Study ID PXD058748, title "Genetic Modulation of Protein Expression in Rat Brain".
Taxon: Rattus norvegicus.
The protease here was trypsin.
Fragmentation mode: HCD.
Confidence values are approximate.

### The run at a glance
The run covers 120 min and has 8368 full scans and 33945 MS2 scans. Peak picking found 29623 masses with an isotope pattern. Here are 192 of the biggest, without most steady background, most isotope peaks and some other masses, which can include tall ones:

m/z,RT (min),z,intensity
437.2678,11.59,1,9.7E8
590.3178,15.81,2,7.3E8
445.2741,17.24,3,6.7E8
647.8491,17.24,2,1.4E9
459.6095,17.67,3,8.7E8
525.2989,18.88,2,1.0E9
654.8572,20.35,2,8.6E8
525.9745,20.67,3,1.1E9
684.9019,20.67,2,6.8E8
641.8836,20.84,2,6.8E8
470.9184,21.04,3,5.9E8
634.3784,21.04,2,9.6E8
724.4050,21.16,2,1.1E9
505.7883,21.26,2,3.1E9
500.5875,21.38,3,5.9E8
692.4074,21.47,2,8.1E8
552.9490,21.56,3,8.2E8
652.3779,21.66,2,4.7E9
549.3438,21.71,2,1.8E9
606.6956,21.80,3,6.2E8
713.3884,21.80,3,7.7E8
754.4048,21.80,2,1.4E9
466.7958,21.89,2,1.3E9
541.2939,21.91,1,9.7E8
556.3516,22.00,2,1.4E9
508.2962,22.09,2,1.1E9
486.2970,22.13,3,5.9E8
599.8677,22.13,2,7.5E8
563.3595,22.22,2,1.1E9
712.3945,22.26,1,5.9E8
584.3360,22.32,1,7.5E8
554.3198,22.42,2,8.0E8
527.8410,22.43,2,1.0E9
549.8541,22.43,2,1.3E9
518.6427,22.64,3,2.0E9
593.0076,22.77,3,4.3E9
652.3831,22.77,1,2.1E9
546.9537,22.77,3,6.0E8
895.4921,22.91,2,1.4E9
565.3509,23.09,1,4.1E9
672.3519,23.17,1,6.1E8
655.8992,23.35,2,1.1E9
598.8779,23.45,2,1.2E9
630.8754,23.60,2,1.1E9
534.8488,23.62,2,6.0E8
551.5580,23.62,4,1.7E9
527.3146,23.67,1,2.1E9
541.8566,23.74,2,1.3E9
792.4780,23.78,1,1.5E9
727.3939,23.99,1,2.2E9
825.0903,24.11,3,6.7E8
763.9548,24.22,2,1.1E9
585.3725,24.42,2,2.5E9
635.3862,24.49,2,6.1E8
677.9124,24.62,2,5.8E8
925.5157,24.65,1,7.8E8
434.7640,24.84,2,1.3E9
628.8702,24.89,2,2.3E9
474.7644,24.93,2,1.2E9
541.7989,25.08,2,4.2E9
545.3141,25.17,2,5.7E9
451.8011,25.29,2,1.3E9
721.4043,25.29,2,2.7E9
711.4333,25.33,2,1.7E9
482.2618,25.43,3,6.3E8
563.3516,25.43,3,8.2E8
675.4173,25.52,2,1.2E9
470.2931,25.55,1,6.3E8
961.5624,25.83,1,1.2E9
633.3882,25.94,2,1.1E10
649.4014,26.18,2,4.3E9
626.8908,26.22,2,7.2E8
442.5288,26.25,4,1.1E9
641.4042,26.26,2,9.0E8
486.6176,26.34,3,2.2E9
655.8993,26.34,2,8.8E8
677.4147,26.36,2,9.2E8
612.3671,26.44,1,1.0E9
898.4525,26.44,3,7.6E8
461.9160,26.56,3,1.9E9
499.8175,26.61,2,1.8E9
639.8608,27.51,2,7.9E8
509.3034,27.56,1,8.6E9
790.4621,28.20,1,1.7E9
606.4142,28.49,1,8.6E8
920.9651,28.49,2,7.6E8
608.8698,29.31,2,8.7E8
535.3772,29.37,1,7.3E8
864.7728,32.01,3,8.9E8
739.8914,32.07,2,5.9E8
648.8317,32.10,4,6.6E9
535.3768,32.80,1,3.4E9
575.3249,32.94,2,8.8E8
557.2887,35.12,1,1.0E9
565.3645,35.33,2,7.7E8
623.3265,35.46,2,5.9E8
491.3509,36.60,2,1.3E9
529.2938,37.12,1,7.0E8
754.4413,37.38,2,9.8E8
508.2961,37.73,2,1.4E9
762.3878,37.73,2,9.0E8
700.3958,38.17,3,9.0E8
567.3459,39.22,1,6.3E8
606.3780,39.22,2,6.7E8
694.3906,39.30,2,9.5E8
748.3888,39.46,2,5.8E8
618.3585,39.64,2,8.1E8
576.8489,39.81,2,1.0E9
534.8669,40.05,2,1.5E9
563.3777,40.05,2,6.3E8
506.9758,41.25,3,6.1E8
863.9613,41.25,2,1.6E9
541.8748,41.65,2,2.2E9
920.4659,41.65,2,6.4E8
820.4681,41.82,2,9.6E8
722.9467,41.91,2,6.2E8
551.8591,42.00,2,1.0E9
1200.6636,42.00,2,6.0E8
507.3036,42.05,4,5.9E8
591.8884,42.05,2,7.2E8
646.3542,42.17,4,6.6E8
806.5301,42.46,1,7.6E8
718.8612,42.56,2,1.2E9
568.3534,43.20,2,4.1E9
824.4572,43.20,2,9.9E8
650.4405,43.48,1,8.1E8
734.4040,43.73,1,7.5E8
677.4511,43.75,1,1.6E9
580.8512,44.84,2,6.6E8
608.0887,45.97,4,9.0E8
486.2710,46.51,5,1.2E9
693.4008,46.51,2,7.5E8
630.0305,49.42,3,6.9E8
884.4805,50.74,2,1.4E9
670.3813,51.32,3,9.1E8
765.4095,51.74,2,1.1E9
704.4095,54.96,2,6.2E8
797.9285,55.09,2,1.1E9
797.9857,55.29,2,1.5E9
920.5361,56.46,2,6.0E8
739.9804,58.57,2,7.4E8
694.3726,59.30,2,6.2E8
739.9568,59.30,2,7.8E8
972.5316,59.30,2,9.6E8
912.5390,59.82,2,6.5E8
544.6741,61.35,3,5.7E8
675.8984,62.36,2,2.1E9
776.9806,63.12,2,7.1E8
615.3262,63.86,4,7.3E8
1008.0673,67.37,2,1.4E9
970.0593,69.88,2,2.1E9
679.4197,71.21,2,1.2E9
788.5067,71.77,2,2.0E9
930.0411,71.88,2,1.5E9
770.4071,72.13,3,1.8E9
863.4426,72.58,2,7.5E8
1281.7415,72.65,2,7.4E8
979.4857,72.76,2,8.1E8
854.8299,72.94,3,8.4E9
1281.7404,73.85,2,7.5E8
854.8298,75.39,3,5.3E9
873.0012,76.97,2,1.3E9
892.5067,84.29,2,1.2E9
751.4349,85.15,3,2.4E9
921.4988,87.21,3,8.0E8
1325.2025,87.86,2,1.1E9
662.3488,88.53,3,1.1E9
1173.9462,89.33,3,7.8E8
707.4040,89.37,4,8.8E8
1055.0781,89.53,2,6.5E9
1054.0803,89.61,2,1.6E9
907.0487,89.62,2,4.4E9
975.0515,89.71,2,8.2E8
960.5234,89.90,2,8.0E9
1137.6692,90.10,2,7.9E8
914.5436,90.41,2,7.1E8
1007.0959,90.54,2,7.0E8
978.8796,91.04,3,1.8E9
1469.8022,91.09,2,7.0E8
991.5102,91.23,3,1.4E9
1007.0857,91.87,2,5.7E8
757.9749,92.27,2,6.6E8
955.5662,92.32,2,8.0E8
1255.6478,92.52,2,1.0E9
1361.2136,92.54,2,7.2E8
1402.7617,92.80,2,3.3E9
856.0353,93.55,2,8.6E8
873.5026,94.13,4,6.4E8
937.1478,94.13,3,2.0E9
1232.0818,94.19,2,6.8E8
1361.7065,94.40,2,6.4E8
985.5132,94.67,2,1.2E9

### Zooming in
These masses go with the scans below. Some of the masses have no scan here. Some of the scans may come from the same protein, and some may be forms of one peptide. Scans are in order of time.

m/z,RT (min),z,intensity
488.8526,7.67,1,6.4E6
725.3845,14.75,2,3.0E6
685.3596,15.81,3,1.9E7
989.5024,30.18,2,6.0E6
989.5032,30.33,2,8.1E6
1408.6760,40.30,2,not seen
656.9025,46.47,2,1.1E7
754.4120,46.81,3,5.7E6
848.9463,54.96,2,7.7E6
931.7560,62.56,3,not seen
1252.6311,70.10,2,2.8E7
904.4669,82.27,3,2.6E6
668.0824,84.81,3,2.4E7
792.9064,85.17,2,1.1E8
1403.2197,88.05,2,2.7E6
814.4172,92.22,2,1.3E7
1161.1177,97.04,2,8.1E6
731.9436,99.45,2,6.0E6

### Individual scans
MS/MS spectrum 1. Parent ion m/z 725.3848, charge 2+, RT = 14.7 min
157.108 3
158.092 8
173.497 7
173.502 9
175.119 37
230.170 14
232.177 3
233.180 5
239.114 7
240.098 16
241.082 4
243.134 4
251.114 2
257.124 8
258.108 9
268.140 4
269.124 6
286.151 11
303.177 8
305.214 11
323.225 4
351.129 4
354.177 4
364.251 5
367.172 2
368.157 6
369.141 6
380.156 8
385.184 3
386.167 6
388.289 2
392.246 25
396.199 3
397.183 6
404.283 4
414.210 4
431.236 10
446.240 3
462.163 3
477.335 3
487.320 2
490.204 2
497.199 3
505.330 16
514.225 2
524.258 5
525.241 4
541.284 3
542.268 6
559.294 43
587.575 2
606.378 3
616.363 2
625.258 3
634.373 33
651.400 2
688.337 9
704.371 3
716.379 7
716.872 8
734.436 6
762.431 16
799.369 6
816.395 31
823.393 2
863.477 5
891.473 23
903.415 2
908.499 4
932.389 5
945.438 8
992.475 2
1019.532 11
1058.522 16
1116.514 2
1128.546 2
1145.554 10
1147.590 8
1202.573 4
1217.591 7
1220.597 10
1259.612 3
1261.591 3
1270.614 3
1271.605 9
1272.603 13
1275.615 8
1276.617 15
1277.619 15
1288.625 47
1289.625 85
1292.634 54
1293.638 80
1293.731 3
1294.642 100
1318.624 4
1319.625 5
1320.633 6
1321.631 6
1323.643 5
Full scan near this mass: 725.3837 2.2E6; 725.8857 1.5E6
Proposed sequence: (tmtpro)-SLEQEQQQR
ID confidence: secure
Source protein: Prostate tumor-overexpressed gene 1 protein homolog (Ptov1, Q5U2W6)
Labelled peaks:
m/z 175.119: y1 +R
m/z 303.177: y2 +Q
m/z 431.236: y3 +Q
m/z 559.294: y4 +Q
m/z 688.337: y5 +E
m/z 816.395: y6 +Q
m/z 945.438: y7 +E
m/z 1058.522: y8 +L
m/z 392.246: b1 +(tmtpro)-S
m/z 505.330: b2 +L
m/z 634.373: b3 +E
m/z 762.431: b4 +Q
m/z 891.473: b5 +E
m/z 1019.532: b6 +Q
m/z 1147.590: b7 +Q
m/z 157.108: y1-18
m/z 158.092: y1-17
m/z 286.151: y2-17
m/z 414.210: y3-17
m/z 541.284: y4-18
m/z 542.268: y4-17
m/z 799.369: y6-17
m/z 487.320: b2-18
m/z 616.363: b3-18
m/z 364.251: a1
m/z 477.335: a2
m/z 606.378: a3
m/z 734.436: a4
m/z 863.477: a5
m/z 716.379: parent-18^2+
m/z 716.872: parent-17^2+
m/z 368.157: internal QEQ-18
m/z 385.184: internal QQQ
m/z 386.167: internal QEQ
m/z 514.225: internal QEQQ
m/z 305.214: intact tag

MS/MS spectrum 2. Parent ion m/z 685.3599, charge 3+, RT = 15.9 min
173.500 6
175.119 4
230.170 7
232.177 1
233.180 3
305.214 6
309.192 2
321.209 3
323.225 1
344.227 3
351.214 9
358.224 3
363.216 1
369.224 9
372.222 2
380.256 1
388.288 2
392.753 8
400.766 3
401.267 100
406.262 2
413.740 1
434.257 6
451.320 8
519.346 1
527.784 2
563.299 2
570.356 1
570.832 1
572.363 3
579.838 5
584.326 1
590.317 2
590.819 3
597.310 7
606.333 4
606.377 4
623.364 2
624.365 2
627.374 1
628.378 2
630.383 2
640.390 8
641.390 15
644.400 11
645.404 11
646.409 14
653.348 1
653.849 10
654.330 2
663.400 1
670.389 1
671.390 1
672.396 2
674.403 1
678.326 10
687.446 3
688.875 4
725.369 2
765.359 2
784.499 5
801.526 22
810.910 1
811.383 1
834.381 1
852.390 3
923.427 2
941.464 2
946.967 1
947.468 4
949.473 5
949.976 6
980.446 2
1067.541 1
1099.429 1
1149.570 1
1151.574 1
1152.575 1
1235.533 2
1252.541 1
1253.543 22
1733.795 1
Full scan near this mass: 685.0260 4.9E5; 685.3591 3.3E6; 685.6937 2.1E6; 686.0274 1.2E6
Proposed sequence: (tmtpro)-EEDSSAGTGDPPRK(tmtpro)
ID confidence: secure
Source protein: Ubiquitin carboxyl-terminal hydrolase (Usp5, A6ILL7)
Labelled peaks:
m/z 451.320: y1 +K(tmtpro)
m/z 801.526: y4 +PPR
m/z 401.267: y4^2+
m/z 688.875: y11^2+
m/z 810.910: y13^2+ +ED
m/z 434.257: b1 +(tmtpro)-E
m/z 563.299: b2 +E
m/z 678.326: b3 +D
m/z 765.359: b4 +S
m/z 852.390: b5 +S
m/z 923.427: b6 +A
m/z 980.446: b7 +G
m/z 1253.543: b10 +TGD
m/z 687.446: y3-17
m/z 344.227: y3-17^2+
m/z 784.499: y4-17
m/z 392.753: y4-17^2+
m/z 834.381: b5-18
m/z 1235.533: b10-18
m/z 406.262: a1
m/z 351.214: internal PPR
m/z 305.214: intact tag

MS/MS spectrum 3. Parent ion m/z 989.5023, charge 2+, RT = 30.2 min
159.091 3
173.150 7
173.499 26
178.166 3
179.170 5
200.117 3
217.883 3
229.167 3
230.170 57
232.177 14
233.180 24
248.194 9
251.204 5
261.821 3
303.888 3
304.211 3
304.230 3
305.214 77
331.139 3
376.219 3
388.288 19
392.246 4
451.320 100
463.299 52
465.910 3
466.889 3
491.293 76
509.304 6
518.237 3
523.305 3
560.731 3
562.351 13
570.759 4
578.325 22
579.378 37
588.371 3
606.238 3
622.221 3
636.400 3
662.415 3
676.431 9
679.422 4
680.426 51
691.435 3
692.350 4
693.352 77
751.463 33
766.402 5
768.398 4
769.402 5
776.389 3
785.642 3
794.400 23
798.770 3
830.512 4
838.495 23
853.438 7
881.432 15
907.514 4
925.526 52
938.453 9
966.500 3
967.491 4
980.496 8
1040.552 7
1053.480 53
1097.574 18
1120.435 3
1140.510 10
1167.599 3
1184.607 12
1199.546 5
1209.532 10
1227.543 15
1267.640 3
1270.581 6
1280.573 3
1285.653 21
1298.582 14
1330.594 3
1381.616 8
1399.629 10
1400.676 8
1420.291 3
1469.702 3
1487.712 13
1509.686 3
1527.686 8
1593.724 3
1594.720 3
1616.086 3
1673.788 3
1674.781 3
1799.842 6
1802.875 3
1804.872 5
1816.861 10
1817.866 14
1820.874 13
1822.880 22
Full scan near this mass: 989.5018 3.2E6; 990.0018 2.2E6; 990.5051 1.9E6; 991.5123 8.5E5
Proposed sequence: (tmtpro)-WSDTSGDSSATQK(tmtpro)
ID confidence: secure
Source protein: Spectrin repeat containing nuclear envelope protein 1 (Syne1, A0ABK0LEP2)
Labelled peaks:
m/z 451.320: y1 +K(tmtpro)
m/z 579.378: y2 +Q
m/z 680.426: y3 +T
m/z 751.463: y4 +A
m/z 838.495: y5 +S
m/z 925.526: y6 +S
m/z 1040.552: y7 +D
m/z 1097.574: y8 +G
m/z 1184.607: y9 +S
m/z 1285.653: y10 +T
m/z 1400.676: y11 +D
m/z 1487.712: y12 +S
m/z 491.293: b1 +(tmtpro)-W
m/z 578.325: b2 +S
m/z 693.352: b3 +D
m/z 794.400: b4 +T
m/z 881.432: b5 +S
m/z 938.453: b6 +G
m/z 1053.480: b7 +D
m/z 1140.510: b8 +S
m/z 1227.543: b9 +S
m/z 1298.582: b10 +A
m/z 1399.629: b11 +T
m/z 1527.686: b12 +Q
m/z 562.351: y2-17
m/z 662.415: y3-18
m/z 907.514: y6-18
m/z 1267.640: y10-18
m/z 1469.702: y12-18
m/z 776.389: b4-18
m/z 1209.532: b9-18
m/z 1280.573: b10-18
m/z 1381.616: b11-18
m/z 1509.686: b12-18
m/z 463.299: a1
m/z 766.402: a4
m/z 853.438: a5
m/z 1199.546: a9
m/z 1270.581: a10
m/z 980.496: parent-18^2+
m/z 159.091: imm(W)
m/z 305.214: intact tag

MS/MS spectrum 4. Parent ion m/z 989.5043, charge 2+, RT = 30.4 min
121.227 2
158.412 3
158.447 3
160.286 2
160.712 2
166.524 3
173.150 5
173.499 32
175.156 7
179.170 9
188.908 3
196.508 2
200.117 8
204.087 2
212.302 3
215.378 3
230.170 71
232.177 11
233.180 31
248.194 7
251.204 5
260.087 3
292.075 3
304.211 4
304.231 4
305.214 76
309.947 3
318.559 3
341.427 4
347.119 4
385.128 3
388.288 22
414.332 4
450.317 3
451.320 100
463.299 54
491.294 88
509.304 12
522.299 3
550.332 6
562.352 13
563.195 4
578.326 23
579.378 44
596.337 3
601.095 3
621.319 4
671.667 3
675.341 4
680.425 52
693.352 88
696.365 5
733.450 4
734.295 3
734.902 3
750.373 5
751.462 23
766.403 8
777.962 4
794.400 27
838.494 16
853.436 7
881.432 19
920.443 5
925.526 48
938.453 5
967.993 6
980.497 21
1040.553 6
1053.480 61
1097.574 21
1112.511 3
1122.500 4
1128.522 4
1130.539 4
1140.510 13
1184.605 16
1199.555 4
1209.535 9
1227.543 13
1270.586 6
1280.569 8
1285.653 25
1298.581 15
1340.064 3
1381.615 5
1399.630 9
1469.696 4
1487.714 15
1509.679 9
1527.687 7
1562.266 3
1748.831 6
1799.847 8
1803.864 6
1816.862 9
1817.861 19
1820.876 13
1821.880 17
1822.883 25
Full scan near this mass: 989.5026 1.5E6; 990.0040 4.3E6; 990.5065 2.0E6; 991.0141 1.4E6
Same precursor as scan 3 and at about the same time. Recurring here: that scan's y4, y5, y6, y7, y8, y9, y10 and y12.
Proposed sequence: (tmtpro)-WSDTSGDSSATQK(tmtpro)
ID confidence: secure
Source protein: Spectrin repeat containing nuclear envelope protein 1 (Syne1, A0ABK0LEP2)
Labelled peaks:
m/z 451.320: y1 +K(tmtpro)
m/z 579.378: y2 +Q
m/z 680.425: y3 +T
m/z 751.462: y4 +A
m/z 838.494: y5 +S
m/z 925.526: y6 +S
m/z 1040.553: y7 +D
m/z 1097.574: y8 +G
m/z 1184.605: y9 +S
m/z 1285.653: y10 +T
m/z 1487.714: y12 +SD
m/z 491.294: b1 +(tmtpro)-W
m/z 578.326: b2 +S
m/z 693.352: b3 +D
m/z 794.400: b4 +T
m/z 881.432: b5 +S
m/z 938.453: b6 +G
m/z 1053.480: b7 +D
m/z 1140.510: b8 +S
m/z 1227.543: b9 +S
m/z 1298.581: b10 +A
m/z 1399.630: b11 +T
m/z 1527.687: b12 +Q
m/z 562.352: y2-17
m/z 733.450: y4-18
m/z 1469.696: y12-18
m/z 675.341: b3-18
m/z 920.443: b6-18
m/z 1122.500: b8-18
m/z 1209.535: b9-18
m/z 1280.569: b10-18
m/z 1381.615: b11-18
m/z 1509.679: b12-18
m/z 463.299: a1
m/z 550.332: a2
m/z 766.403: a4
m/z 853.436: a5
m/z 1112.511: a8
m/z 1199.555: a9
m/z 1270.586: a10
m/z 980.497: parent-18^2+
m/z 260.087: internal SGD
m/z 347.119: internal SGDS
m/z 305.214: intact tag

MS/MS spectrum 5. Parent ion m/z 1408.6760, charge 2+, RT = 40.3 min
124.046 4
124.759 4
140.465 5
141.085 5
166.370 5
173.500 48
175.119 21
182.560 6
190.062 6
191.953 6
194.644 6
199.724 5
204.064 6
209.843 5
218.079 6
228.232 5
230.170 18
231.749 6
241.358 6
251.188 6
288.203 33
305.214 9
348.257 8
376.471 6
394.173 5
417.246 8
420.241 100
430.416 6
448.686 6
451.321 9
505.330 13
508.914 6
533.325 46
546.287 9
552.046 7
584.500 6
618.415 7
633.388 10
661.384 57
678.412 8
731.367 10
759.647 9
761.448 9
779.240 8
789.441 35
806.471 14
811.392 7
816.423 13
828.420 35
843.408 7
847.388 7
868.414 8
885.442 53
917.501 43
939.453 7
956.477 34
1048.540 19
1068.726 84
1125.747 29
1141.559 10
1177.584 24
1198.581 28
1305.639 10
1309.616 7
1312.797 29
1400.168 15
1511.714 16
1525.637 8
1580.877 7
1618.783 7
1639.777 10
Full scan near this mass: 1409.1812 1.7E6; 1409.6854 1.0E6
Proposed sequence: (tmtpro)-DLQQQMEQGQQGGQAGPGQEELR
ID confidence: secure
Source protein: Spectrin repeat containing nuclear envelope protein 1 (Syne1, A0ABK0LEP2)
Labelled peaks:
m/z 175.119: y1 +R
m/z 288.203: y2 +L
m/z 417.246: y3 +E
m/z 546.287: y4 +E
m/z 731.367: y6 +GQ
m/z 828.420: y7 +P
m/z 885.442: y8 +G
m/z 956.477: y9 +A
m/z 1141.559: y11 +GQ
m/z 1198.581: y12 +G
m/z 1511.714: y15 +GQQ
m/z 1639.777: y16 +Q
m/z 420.241: b1 +(tmtpro)-D
m/z 533.325: b2 +L
m/z 661.384: b3 +Q
m/z 789.441: b4 +Q
m/z 917.501: b5 +Q
m/z 1048.540: b6 +M
m/z 1177.584: b7 +E
m/z 1305.639: b8 +Q
m/z 1618.783: b11 +GQQ
m/z 811.392: y7-17
m/z 868.414: y8-17
m/z 939.453: y9-17
m/z 1309.616: y13-17
m/z 505.330: a2
m/z 633.388: a3
m/z 761.448: a4
m/z 1400.168: parent-17^2+
m/z 305.214: intact tag

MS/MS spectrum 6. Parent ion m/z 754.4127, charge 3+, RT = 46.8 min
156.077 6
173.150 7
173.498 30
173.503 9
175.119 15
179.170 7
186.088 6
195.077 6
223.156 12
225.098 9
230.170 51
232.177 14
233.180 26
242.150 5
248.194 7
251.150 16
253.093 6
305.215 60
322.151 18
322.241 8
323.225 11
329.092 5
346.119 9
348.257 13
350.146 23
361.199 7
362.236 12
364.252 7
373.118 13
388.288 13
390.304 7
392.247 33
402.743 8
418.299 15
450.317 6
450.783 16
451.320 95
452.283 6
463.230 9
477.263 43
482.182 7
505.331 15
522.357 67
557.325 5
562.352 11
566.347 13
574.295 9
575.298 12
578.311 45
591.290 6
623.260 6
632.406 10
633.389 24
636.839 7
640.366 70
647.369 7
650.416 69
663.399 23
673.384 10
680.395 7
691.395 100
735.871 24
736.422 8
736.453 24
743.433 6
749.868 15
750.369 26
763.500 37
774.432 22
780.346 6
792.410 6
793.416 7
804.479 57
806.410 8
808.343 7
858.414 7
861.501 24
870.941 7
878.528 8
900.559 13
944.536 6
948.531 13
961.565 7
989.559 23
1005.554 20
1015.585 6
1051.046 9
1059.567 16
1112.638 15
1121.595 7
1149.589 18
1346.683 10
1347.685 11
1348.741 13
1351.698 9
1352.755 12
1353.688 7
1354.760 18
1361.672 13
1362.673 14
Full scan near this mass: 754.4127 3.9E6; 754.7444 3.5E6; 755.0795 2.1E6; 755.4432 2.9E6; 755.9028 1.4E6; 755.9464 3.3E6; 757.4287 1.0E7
Proposed sequence: (tmtpro)-GDTLIGQC(cam)PDHLQAK(tmtpro)
ID confidence: secure
Source protein: Spectrin repeat containing nuclear envelope protein 1 (Syne1, A0ABK0LEP2)
Labelled peaks:
m/z 451.320: y1 +K(tmtpro)
m/z 522.357: y2 +A
m/z 650.416: y3 +Q
m/z 763.500: y4 +L
m/z 900.559: y5 +H
m/z 450.783: y5^2+
m/z 1015.585: y6 +D
m/z 1112.638: y7 +P
m/z 636.839: y8^2+ +C(cam)
m/z 362.236: b1 +(tmtpro)-G
m/z 477.263: b2 +D
m/z 578.311: b3 +T
m/z 691.395: b4 +L
m/z 804.479: b5 +I
m/z 861.501: b6 +G
m/z 989.559: b7 +Q
m/z 1149.589: b8 +C(cam)
m/z 1361.672: b10 +PD
m/z 749.868: b11^2+ +H
m/z 806.410: b12^2+ +L
m/z 505.331: y2-17
m/z 632.406: y3-18
m/z 633.389: y3-17
m/z 673.384: b4-18
m/z 663.399: a4
m/z 961.565: a7
m/z 1121.595: a8
m/z 186.088: internal GQ
m/z 223.156: internal HL-28
m/z 225.098: internal DH-28
m/z 242.150: internal LQ
m/z 251.150: internal HL
m/z 253.093: internal DH
m/z 346.119: internal GQC(cam)
m/z 350.146: internal PDH
m/z 373.118: internal C(cam)PD
m/z 463.230: internal PDHL
m/z 591.290: internal PDHLQ
m/z 305.215: intact tag
m/z 750.369: b11^2+ 13C
m/z 1362.673: b10 13C

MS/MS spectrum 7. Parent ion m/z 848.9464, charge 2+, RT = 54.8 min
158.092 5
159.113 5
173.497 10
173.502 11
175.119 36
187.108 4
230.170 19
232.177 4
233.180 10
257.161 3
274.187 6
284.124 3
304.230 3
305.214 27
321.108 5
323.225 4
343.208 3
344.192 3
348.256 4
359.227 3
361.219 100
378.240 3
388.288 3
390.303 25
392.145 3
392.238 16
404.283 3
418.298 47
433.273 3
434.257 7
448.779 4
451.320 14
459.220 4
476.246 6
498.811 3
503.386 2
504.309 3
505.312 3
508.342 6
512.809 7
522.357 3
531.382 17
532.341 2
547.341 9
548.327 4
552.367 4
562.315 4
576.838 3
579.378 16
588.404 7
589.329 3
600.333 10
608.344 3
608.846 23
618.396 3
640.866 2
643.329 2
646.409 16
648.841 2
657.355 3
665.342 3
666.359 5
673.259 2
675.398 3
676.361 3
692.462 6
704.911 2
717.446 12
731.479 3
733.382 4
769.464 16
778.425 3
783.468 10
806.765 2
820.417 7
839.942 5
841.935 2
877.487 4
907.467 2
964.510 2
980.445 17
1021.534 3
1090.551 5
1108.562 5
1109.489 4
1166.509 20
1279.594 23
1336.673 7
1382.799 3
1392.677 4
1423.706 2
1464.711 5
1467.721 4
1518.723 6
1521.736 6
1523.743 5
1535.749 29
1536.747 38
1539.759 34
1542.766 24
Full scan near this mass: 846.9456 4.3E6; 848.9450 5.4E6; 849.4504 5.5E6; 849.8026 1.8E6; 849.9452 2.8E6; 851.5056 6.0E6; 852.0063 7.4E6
Proposed sequence: (tmtpro)-LLGEC(cam)SGSIDSVR
ID confidence: secure
Source protein: Spectrin repeat containing nuclear envelope protein 1 (Syne1, A0ABK0LEP2)
Labelled peaks:
m/z 175.119: y1 +R
m/z 274.187: y2 +V
m/z 361.219: y3 +S
m/z 476.246: y4 +D
m/z 589.329: y5 +I
m/z 676.361: y6 +S
m/z 733.382: y7 +G
m/z 820.417: y8 +S
m/z 980.445: y9 +C(cam)
m/z 1109.489: y10 +E
m/z 1166.509: y11 +G
m/z 1279.594: y12 +L
m/z 418.298: b1 +(tmtpro)-L
m/z 531.382: b2 +L
m/z 588.404: b3 +G
m/z 717.446: b4 +E
m/z 964.510: b6 +C(cam)S
m/z 1021.534: b7 +G
m/z 1108.562: b8 +S
m/z 1336.673: b10 +ID
m/z 1423.706: b11 +S
m/z 158.092: y1-17
m/z 257.161: y2-17
m/z 343.208: y3-18
m/z 344.192: y3-17
m/z 459.220: y4-17
m/z 1090.551: b8-18
m/z 390.303: a1
m/z 503.386: a2
m/z 839.942: parent-18^2+
m/z 159.113: internal SV-28
m/z 187.108: internal SV
m/z 305.214: intact tag

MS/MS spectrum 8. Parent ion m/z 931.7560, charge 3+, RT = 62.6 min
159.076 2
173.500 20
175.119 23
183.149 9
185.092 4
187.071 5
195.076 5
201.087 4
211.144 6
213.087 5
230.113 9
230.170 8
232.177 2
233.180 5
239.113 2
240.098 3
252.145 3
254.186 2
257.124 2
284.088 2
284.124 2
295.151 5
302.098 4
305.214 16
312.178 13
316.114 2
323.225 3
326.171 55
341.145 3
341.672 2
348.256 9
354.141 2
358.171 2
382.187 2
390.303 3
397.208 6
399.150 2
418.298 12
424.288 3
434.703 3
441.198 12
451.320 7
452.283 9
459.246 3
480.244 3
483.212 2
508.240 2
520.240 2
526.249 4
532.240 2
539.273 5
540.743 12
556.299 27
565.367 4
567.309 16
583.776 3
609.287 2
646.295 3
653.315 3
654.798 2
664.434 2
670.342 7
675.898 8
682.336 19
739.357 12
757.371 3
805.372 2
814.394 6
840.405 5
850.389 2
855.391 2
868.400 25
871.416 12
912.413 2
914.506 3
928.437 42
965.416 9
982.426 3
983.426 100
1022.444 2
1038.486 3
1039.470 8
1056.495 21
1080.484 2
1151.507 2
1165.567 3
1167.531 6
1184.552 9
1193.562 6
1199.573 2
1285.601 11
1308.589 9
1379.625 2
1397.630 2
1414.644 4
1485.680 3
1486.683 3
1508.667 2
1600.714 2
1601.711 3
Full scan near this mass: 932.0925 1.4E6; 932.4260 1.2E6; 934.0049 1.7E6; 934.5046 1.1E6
Proposed sequence: (tmtpro)-FDDGEDPLDAETQQGGGSNPFHR
ID confidence: secure
Source protein: DnaJ homolog subfamily C member 3 (Dnajc3, Q9R0T3)
Labelled peaks:
m/z 175.119: y1 +R
m/z 312.178: y2 +H
m/z 459.246: y3 +F
m/z 556.299: y4 +P
m/z 670.342: y5 +N
m/z 757.371: y6 +S
m/z 814.394: y7 +G
m/z 871.416: y8 +G
m/z 928.437: y9 +G
m/z 1056.495: y10 +Q
m/z 1184.552: y11 +Q
m/z 1285.601: y12 +T
m/z 1414.644: y13 +E
m/z 1485.680: y14 +A
m/z 1600.714: y15 +D
m/z 452.283: b1 +(tmtpro)-F
m/z 567.309: b2 +D
m/z 682.336: b3 +D
m/z 739.357: b4 +G
m/z 868.400: b5 +E
m/z 983.426: b6 +D
m/z 1080.484: b7 +P
m/z 1193.562: b8 +L
m/z 1308.589: b9 +D
m/z 1379.625: b10 +A
m/z 1508.667: b11 +E
m/z 295.151: y2-17
m/z 539.273: y4-17
m/z 653.315: y5-17
m/z 1038.486: y10-18
m/z 1039.470: y10-17
m/z 520.240: y10-17^2+
m/z 1167.531: y11-17
m/z 583.776: y11-18^2+
m/z 1397.630: y13-17
m/z 850.389: b5-18
m/z 965.416: b6-18
m/z 424.288: a1
m/z 840.405: a5
m/z 1165.567: a8
m/z 159.076: internal GE-28
m/z 183.149: internal PL-28
m/z 185.092: internal DP-28
m/z 187.071: internal GE
m/z 201.087: internal AE
m/z 211.144: internal PL
m/z 213.087: internal DP
m/z 230.113: internal TQ
m/z 257.124: internal QQ
m/z 284.088: internal DGE-18
m/z 302.098: internal DGE
m/z 316.114: internal DAE
m/z 326.171: internal DPL
m/z 358.171: internal TQQ
m/z 382.187: internal PFH
m/z 397.208: internal PLDA
m/z 399.150: internal GEDP
m/z 441.198: internal DPLD
m/z 526.249: internal PLDAE
m/z 305.214: intact tag
m/z 1486.683: y14 13C
m/z 1601.711: y15 13C

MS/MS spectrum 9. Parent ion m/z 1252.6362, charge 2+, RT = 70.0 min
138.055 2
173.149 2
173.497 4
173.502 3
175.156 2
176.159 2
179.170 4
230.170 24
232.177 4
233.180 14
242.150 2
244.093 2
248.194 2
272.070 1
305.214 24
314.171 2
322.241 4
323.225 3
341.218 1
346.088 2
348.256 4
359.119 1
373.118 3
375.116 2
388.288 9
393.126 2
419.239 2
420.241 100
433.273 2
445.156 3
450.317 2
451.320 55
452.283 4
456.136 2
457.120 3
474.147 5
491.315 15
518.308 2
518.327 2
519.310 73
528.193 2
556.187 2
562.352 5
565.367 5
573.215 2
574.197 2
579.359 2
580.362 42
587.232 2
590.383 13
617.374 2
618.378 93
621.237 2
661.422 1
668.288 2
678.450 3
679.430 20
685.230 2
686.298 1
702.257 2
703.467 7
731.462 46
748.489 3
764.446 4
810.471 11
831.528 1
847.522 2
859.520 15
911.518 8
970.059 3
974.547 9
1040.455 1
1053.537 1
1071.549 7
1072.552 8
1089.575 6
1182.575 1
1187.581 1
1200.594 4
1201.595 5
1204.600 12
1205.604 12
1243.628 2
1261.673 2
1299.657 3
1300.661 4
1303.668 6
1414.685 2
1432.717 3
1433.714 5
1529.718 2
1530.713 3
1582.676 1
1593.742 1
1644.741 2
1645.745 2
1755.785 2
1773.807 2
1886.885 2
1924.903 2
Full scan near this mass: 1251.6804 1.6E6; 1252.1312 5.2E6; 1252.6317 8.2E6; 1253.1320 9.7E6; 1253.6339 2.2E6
Proposed sequence: (tmtpro)-DVVIQDDDVEC(cam)TMVEK(tmtpro) at M+1
ID confidence: probable
Source protein: Protein kinase C alpha type (Prkca, P05696) (or a close relative)
Labelled peaks:
m/z 451.320: y1 +K(tmtpro)
m/z 580.362: y2 +E
m/z 679.430: y3 +V
m/z 810.471: y4 +M
m/z 911.518: y5 +T
m/z 1071.549: y6 +C(cam)
m/z 1200.594: y7 +E
m/z 1299.657: y8 +V
m/z 1414.685: y9 +D
m/z 1529.718: y10 +D
m/z 1644.741: y11 +D
m/z 420.241: b1 +(tmtpro)-D
m/z 519.310: b2 +V
m/z 618.378: b3 +V
m/z 731.462: b4 +I
m/z 859.520: b5 +Q
m/z 974.547: b6 +D
m/z 1089.575: b7 +D
m/z 1204.600: b8 +D
m/z 1303.668: b9 +V
m/z 1432.717: b10 +E
m/z 562.352: y2-18
m/z 661.422: y3-18
m/z 1053.537: y6-18
m/z 1182.575: y7-18
m/z 1755.785: y12-17
m/z 1072.552: b7-17
m/z 1187.581: b8-17
m/z 491.315: a2
m/z 590.383: a3
m/z 703.467: a4
m/z 831.528: a5
m/z 1243.628: parent-17^2+
m/z 242.150: internal IQ
m/z 244.093: internal QD
m/z 341.218: internal VIQ
m/z 346.088: internal DDD
m/z 359.119: internal QDD
m/z 375.116: internal C(cam)TM-18
m/z 393.126: internal C(cam)TM
m/z 445.156: internal DDDV
m/z 474.147: internal QDDD
m/z 305.214: intact tag
m/z 1201.595: y7 13C
m/z 1205.604: b8 13C
m/z 1300.661: y8 13C
m/z 1433.714: b10 13C
m/z 1530.713: y10 13C
m/z 1645.745: y11 13C

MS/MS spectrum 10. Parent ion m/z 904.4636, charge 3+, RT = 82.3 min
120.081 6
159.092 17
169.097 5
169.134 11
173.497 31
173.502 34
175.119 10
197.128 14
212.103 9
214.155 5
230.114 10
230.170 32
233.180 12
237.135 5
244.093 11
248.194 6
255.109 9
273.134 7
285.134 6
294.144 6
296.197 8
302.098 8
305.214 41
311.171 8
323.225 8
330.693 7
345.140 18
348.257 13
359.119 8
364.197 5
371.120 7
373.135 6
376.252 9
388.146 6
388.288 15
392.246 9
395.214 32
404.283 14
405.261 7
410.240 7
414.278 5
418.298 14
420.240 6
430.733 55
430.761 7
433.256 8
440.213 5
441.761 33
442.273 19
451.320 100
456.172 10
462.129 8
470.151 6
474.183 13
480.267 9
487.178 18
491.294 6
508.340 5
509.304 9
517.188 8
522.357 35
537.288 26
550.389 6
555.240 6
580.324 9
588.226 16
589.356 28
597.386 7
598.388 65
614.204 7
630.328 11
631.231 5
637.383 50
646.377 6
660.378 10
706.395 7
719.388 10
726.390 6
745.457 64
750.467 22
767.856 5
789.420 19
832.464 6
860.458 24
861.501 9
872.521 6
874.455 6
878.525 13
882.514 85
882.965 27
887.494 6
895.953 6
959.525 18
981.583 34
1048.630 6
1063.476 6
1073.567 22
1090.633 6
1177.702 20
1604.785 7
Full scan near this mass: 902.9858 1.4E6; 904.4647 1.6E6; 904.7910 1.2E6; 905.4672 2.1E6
Proposed sequence: (tmtpro)-HFAEAVNWC(cam)DEGLQIDAK(tmtpro)
ID confidence: secure
Source protein: Tetratricopeptide repeat domain 4 (Ttc4, A0ABK0LB98)
Labelled peaks:
m/z 451.320: y1 +K(tmtpro)
m/z 522.357: y2 +A
m/z 637.383: y3 +D
m/z 750.467: y4 +I
m/z 878.525: y5 +Q
m/z 1048.630: y7 +GL
m/z 442.273: b1 +(tmtpro)-H
m/z 660.378: b3 +FA
m/z 330.693: b3^2+
m/z 789.420: b4 +E
m/z 395.214: b4^2+
m/z 860.458: b5 +A
m/z 430.733: b5^2+
m/z 959.525: b6 +V
m/z 480.267: b6^2+
m/z 1073.567: b7 +N
m/z 537.288: b7^2+
m/z 630.328: b8^2+ +W
m/z 767.856: b10^2+ +C(cam)D
m/z 861.501: y5-17
m/z 430.761: y5-18^2+
m/z 414.278: a1
m/z 832.464: a5
m/z 302.098: internal DEG
m/z 462.129: internal C(cam)DEG
m/z 120.081: imm(F)
m/z 159.092: imm(W)
m/z 305.214: intact tag

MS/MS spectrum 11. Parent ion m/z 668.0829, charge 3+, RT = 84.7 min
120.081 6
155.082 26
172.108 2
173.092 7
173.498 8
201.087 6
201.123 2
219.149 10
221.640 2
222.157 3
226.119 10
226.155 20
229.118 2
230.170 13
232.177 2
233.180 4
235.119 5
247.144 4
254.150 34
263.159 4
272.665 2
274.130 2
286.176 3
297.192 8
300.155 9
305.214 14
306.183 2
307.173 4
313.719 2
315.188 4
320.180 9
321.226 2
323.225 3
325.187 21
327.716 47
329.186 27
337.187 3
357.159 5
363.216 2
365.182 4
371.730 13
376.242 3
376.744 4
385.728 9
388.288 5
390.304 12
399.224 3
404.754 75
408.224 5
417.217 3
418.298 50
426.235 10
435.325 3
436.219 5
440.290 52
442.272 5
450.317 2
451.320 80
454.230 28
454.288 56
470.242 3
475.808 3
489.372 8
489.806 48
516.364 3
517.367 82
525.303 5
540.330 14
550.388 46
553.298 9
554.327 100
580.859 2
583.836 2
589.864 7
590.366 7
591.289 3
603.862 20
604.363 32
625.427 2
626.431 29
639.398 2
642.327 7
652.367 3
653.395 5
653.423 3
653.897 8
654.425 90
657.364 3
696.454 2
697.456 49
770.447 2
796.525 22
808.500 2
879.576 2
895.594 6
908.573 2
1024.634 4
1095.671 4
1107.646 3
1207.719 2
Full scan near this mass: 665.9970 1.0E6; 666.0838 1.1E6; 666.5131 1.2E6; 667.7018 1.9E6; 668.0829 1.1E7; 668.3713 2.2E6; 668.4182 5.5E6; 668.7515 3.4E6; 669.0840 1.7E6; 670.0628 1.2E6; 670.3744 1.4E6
Proposed sequence: (tmtpro)-LVHPGVAEVVFVK(tmtpro)
ID confidence: secure
Source protein: Polymerase delta-interacting protein 3 (Poldip3, A6HT84)
Labelled peaks:
m/z 451.320: y1 +K(tmtpro)
m/z 550.388: y2 +V
m/z 697.456: y3 +F
m/z 796.525: y4 +V
m/z 895.594: y5 +V
m/z 1024.634: y6 +E
m/z 1095.671: y7 +A
m/z 418.298: b1 +(tmtpro)-L
m/z 517.367: b2 +V
m/z 654.425: b3 +H
m/z 327.716: b3^2+
m/z 376.242: b4^2+ +P
m/z 808.500: b5 +G
m/z 404.754: b5^2+
m/z 454.288: b6^2+ +V
m/z 489.806: b7^2+ +A
m/z 1107.646: b8 +E
m/z 554.327: b8^2+
m/z 603.862: b9^2+ +V
m/z 653.395: b10^2+ +V
m/z 390.304: a1
m/z 489.372: a2
m/z 626.431: a3
m/z 155.082: internal PG
m/z 173.092: internal AE-28
m/z 201.087: internal AE
m/z 201.123: internal EV-28
m/z 219.149: internal VF-28
m/z 229.118: internal EV
m/z 235.119: internal HP
m/z 247.144: internal VF
m/z 254.150: internal PGV
m/z 300.155: internal VAE
m/z 325.187: internal PGVA
m/z 399.224: internal VAEV
m/z 454.230: internal PGVAE
m/z 553.298: internal PGVAEV
m/z 120.081: imm(F)
m/z 305.214: intact tag
m/z 653.897: b10^2+ 13C

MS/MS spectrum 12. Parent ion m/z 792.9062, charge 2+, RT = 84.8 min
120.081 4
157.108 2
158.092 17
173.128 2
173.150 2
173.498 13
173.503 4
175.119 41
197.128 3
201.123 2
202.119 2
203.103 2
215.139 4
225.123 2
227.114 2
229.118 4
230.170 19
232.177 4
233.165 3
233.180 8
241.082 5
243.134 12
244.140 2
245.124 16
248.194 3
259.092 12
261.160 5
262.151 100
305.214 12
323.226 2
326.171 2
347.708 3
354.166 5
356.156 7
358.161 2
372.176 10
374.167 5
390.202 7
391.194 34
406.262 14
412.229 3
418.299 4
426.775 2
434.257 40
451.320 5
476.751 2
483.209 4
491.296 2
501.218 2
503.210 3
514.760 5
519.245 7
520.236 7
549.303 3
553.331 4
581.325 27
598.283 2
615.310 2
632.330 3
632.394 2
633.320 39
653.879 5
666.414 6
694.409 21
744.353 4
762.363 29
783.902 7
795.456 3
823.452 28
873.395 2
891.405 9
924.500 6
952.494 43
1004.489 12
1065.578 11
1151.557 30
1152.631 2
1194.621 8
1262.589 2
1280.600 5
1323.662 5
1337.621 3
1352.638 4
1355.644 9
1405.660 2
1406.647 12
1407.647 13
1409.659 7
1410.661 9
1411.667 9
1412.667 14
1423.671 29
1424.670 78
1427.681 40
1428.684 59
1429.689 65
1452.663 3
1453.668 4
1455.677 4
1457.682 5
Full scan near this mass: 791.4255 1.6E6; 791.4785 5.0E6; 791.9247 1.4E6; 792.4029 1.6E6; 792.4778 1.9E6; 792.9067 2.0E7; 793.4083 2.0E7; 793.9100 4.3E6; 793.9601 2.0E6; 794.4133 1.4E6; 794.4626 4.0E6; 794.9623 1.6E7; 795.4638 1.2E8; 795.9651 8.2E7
Proposed sequence: (tmtpro)-EFLEELEESR
ID confidence: secure
Source protein: Spectrin beta chain (LOC314251, A6HCB4)
Labelled peaks:
m/z 175.119: y1 +R
m/z 262.151: y2 +S
m/z 391.194: y3 +E
m/z 520.236: y4 +E
m/z 633.320: y5 +L
m/z 762.363: y6 +E
m/z 891.405: y7 +E
m/z 1004.489: y8 +L
m/z 1151.557: y9 +F
m/z 434.257: b1 +(tmtpro)-E
m/z 581.325: b2 +F
m/z 694.409: b3 +L
m/z 823.452: b4 +E
m/z 952.494: b5 +E
m/z 1065.578: b6 +L
m/z 1194.621: b7 +E
m/z 1323.662: b8 +E
m/z 157.108: y1-18
m/z 158.092: y1-17
m/z 244.140: y2-18
m/z 245.124: y2-17
m/z 374.167: y3-17
m/z 503.210: y4-17
m/z 615.310: y5-18
m/z 744.353: y6-18
m/z 873.395: y7-18
m/z 406.262: a1
m/z 553.331: a2
m/z 666.414: a3
m/z 795.456: a4
m/z 924.500: a5
m/z 783.902: parent-18^2+
m/z 215.139: internal LE-28
m/z 225.123: internal LE-18
m/z 233.165: internal FL-28
m/z 241.082: internal EE-18
m/z 243.134: internal LE
m/z 259.092: internal EE
m/z 261.160: internal FL
m/z 354.166: internal LEE-18
m/z 372.176: internal LEE
m/z 390.202: internal FLE
m/z 501.218: internal EELE
m/z 519.245: internal FLEE
m/z 120.081: imm(F)
m/z 305.214: intact tag

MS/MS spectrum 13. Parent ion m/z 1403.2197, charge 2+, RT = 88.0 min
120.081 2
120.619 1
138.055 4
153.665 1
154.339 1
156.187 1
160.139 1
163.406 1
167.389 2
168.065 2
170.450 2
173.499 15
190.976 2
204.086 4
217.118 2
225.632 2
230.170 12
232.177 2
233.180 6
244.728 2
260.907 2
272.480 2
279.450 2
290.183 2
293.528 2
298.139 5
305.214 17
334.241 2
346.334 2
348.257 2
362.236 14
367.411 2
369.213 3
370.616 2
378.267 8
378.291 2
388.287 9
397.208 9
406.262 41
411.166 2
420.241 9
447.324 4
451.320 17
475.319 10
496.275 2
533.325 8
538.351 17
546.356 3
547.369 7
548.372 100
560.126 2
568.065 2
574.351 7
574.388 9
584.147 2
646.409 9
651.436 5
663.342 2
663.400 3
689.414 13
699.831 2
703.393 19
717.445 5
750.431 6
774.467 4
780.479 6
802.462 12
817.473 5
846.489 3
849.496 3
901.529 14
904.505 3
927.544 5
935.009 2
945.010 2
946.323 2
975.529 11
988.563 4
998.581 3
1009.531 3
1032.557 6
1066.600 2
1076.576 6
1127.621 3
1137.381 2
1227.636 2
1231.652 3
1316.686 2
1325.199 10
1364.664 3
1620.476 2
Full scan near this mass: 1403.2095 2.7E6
Proposed sequence: (tmtpro)-TPAEVVSTC(cam)DITFAC(cam)VSDPK(tmtpro)
ID confidence: secure
Source protein: Cytokine-like nuclear factor N-PAC (Glyr1, Q5RKH0)
Labelled peaks:
m/z 451.320: y1 +K(tmtpro)
m/z 548.372: y2 +P
m/z 663.400: y3 +D
m/z 750.431: y4 +S
m/z 849.496: y5 +V
m/z 1009.531: y6 +C(cam)
m/z 1227.636: y8 +FA
m/z 406.262: b1 +(tmtpro)-T
m/z 574.351: b3 +PA
m/z 703.393: b4 +E
m/z 802.462: b5 +V
m/z 901.529: b6 +V
m/z 988.563: b7 +S
m/z 1364.664: b10 +TC(cam)D
m/z 378.267: a1
m/z 475.319: a2
m/z 546.356: a3
m/z 774.467: a5
m/z 298.139: internal PAE
m/z 397.208: internal PAEV
m/z 496.275: internal PAEVV
m/z 120.081: imm(F)
m/z 305.214: intact tag

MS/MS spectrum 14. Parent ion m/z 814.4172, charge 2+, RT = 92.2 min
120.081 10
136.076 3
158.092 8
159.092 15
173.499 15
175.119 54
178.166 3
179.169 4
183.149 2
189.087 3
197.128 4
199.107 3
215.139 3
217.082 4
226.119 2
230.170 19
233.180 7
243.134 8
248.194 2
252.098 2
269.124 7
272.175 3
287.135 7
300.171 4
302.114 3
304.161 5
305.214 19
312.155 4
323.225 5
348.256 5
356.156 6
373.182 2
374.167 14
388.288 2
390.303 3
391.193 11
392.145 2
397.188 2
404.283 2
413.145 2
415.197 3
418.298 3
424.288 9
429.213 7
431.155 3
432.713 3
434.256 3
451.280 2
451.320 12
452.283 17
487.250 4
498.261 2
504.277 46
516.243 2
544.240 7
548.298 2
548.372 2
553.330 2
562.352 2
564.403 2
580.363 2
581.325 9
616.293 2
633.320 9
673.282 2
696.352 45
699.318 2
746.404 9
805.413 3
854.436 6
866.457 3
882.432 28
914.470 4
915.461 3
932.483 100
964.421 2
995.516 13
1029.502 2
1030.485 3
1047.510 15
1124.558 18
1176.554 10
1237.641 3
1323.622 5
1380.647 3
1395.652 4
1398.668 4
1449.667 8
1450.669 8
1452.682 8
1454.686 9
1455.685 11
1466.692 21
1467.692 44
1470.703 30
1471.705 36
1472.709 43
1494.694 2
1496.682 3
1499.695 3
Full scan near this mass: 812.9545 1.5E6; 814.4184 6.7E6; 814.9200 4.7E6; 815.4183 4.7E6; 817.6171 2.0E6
Proposed sequence: (tmtpro)-FEDWLEISER
ID confidence: secure
Source protein: Spectrin repeat containing nuclear envelope protein 1 (Syne1, A0ABK0LEP2)
Labelled peaks:
m/z 175.119: y1 +R
m/z 304.161: y2 +E
m/z 391.193: y3 +S
m/z 504.277: y4 +I
m/z 633.320: y5 +E
m/z 746.404: y6 +L
m/z 932.483: y7 +W
m/z 1047.510: y8 +D
m/z 1176.554: y9 +E
m/z 452.283: b1 +(tmtpro)-F
m/z 581.325: b2 +E
m/z 696.352: b3 +D
m/z 882.432: b4 +W
m/z 995.516: b5 +L
m/z 1124.558: b6 +E
m/z 1237.641: b7 +I
m/z 158.092: y1-17
m/z 287.135: y2-17
m/z 373.182: y3-18
m/z 374.167: y3-17
m/z 487.250: y4-17
m/z 616.293: y5-17
m/z 914.470: y7-18
m/z 915.461: y7-17
m/z 1029.502: y8-18
m/z 1030.485: y8-17
m/z 424.288: a1
m/z 553.330: a2
m/z 854.436: a4
m/z 805.413: parent-18^2+
m/z 189.087: internal SE-28
m/z 215.139: internal LE-28
m/z 217.082: internal SE
m/z 243.134: internal LE
m/z 272.175: internal WL-28
m/z 300.171: internal WL
m/z 302.114: internal DW
m/z 413.145: internal EDW-18
m/z 415.197: internal DWL
m/z 429.213: internal WLE
m/z 431.155: internal EDW
m/z 544.240: internal EDWL
m/z 120.081: imm(F)
m/z 159.092: imm(W)
m/z 305.214: intact tag

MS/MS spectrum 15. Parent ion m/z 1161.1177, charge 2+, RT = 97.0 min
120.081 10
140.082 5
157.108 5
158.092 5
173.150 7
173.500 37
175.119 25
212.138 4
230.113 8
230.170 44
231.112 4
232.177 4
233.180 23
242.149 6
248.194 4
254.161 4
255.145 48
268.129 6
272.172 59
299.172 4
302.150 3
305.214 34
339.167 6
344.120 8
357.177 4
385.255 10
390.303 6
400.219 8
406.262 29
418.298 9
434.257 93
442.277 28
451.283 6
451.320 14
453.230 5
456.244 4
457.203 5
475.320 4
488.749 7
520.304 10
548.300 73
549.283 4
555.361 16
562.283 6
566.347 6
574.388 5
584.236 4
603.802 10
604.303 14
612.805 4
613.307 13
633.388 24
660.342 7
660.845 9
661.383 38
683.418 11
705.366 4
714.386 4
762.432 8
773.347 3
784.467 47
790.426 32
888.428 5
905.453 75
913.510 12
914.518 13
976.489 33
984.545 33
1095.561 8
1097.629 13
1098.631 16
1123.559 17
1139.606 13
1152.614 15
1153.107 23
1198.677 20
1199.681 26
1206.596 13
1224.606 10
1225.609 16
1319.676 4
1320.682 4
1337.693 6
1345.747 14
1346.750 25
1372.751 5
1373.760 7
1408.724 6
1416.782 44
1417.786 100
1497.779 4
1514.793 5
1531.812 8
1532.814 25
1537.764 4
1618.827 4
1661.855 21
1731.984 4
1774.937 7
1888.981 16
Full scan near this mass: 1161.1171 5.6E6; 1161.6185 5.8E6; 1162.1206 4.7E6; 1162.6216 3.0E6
Proposed sequence: (tmtpro)-ENLEDAFTIAETQLGIPR
ID confidence: secure
Source protein: Spectrin repeat containing nuclear envelope protein 1 (Syne1, A0ABK0LEP2)
Labelled peaks:
m/z 175.119: y1 +R
m/z 272.172: y2 +P
m/z 385.255: y3 +I
m/z 442.277: y4 +G
m/z 555.361: y5 +L
m/z 683.418: y6 +Q
m/z 784.467: y7 +T
m/z 913.510: y8 +E
m/z 984.545: y9 +A
m/z 1097.629: y10 +I
m/z 1198.677: y11 +T
m/z 1345.747: y12 +F
m/z 1416.782: y13 +A
m/z 1531.812: y14 +D
m/z 434.257: b1 +(tmtpro)-E
m/z 548.300: b2 +N
m/z 661.383: b3 +L
m/z 790.426: b4 +E
m/z 905.453: b5 +D
m/z 976.489: b6 +A
m/z 1123.559: b7 +F
m/z 1224.606: b8 +T
m/z 1337.693: b9 +I
m/z 1408.724: b10 +A
m/z 1537.764: b11 +E
m/z 157.108: y1-18
m/z 158.092: y1-17
m/z 254.161: y2-18
m/z 255.145: y2-17
m/z 1514.793: y14-17
m/z 888.428: b5-17
m/z 1206.596: b8-18
m/z 1319.676: b9-18
m/z 406.262: a1
m/z 520.304: a2
m/z 633.388: a3
m/z 762.432: a4
m/z 1095.561: a7
m/z 1152.614: parent-17^2+
m/z 230.113: internal TQ
m/z 242.149: internal QL
m/z 299.172: internal QLG
m/z 339.167: internal NLE-18
m/z 357.177: internal NLE
m/z 400.219: internal TQLG
m/z 120.081: imm(F)
m/z 305.214: intact tag
m/z 914.518: y8 13C
m/z 1098.631: y10 13C
m/z 1153.107: parent-17^2+ 13C
m/z 1199.681: y11 13C
m/z 1320.682: b9-18 13C

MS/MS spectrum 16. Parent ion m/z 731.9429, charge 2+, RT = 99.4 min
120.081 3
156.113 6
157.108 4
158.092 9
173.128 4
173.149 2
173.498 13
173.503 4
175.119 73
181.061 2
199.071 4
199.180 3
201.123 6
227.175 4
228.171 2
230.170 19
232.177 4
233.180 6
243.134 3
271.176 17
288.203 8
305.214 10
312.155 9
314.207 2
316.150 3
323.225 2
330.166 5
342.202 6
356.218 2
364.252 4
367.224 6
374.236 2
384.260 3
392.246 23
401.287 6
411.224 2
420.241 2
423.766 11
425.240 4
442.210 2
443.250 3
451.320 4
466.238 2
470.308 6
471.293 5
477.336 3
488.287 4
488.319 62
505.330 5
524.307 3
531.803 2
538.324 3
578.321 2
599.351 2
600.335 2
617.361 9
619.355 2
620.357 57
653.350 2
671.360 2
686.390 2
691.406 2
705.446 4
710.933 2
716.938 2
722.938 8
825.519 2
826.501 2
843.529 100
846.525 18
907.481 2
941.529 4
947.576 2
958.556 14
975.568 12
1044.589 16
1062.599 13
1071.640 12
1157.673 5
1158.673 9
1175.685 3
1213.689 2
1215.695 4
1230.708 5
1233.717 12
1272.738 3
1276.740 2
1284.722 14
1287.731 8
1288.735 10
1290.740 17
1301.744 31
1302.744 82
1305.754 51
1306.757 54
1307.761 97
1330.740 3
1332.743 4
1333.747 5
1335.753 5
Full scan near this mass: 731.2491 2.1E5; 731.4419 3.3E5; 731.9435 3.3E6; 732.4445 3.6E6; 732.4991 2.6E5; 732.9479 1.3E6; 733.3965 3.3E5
Proposed sequence: (tmtpro)-SLDLIESLLR
ID confidence: secure
Source protein: CCR4-NOT transcription complex, subunit 1 (Cnot1, G3V7M0)
Labelled peaks:
m/z 175.119: y1 +R
m/z 288.203: y2 +L
m/z 401.287: y3 +L
m/z 488.319: y4 +S
m/z 617.361: y5 +E
m/z 843.529: y7 +LI
m/z 958.556: y8 +D
m/z 1071.640: y9 +L
m/z 392.246: b1 +(tmtpro)-S
m/z 505.330: b2 +L
m/z 620.357: b3 +D
m/z 846.525: b5 +LI
m/z 975.568: b6 +E
m/z 1062.599: b7 +S
m/z 1175.685: b8 +L
m/z 157.108: y1-18
m/z 158.092: y1-17
m/z 271.176: y2-17
m/z 384.260: y3-17
m/z 470.308: y4-18
m/z 471.293: y4-17
m/z 599.351: y5-18
m/z 600.335: y5-17
m/z 825.519: y7-18
m/z 826.501: y7-17
m/z 941.529: y8-17
m/z 1044.589: b7-18
m/z 1157.673: b8-18
m/z 364.252: a1
m/z 477.336: a2
m/z 947.576: a6
m/z 722.938: parent-18^2+
m/z 173.128: internal SL-28
m/z 199.180: internal LI-28
m/z 201.123: internal SL
m/z 227.175: internal LI
m/z 243.134: internal IE
m/z 312.155: internal IES-18
m/z 314.207: internal SLL
m/z 330.166: internal IES
m/z 342.202: internal LDL
m/z 356.218: internal LIE
m/z 443.250: internal LIES
m/z 305.214: intact tag

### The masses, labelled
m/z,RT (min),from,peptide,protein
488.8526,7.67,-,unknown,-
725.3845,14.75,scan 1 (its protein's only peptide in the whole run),(tmtpro)-SLEQEQQQR,Ptov1 (rests on one peptide)
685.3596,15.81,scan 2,(tmtpro)-EEDSSAGTGDPPRK(tmtpro),Usp5
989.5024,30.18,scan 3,(tmtpro)-WSDTSGDSSATQK(tmtpro),Syne1
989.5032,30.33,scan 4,(tmtpro)-WSDTSGDSSATQK(tmtpro),Syne1
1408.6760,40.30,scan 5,(tmtpro)-DLQQQMEQGQQGGQAGPGQEELR,Syne1
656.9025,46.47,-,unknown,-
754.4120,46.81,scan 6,(tmtpro)-GDTLIGQC(cam)PDHLQAK(tmtpro),Syne1
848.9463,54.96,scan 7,(tmtpro)-LLGEC(cam)SGSIDSVR,Syne1
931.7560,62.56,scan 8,(tmtpro)-FDDGEDPLDAETQQGGGSNPFHR,Dnajc3
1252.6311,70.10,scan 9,(tmtpro)-DVVIQDDDVEC(cam)TMVEK(tmtpro) at M+1,Prkca (or a close relative)
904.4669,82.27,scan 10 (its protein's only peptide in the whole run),(tmtpro)-HFAEAVNWC(cam)DEGLQIDAK(tmtpro),Ttc4 (rests on one peptide)
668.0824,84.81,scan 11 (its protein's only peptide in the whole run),(tmtpro)-LVHPGVAEVVFVK(tmtpro),Poldip3 (rests on one peptide)
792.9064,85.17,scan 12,(tmtpro)-EFLEELEESR,Spectrin beta chain (A6HCB4)
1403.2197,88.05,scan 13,(tmtpro)-TPAEVVSTC(cam)DITFAC(cam)VSDPK(tmtpro),Glyr1
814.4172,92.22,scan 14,(tmtpro)-FEDWLEISER,Syne1
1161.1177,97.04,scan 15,(tmtpro)-ENLEDAFTIAETQLGIPR,Syne1
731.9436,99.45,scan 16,(tmtpro)-SLDLIESLLR,Cnot1

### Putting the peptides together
- Scans 3, 4, 5, 6, 7, 14 and 15: 6 peptides of Spectrin repeat containing nuclear envelope protein 1 (Syne1, A0ABK0LEP2). These scans cover residues 244-261, 1281-1303, 2854-2866, 3975-3989, 8014-8023 and 8400-8412 of its 8820 residues.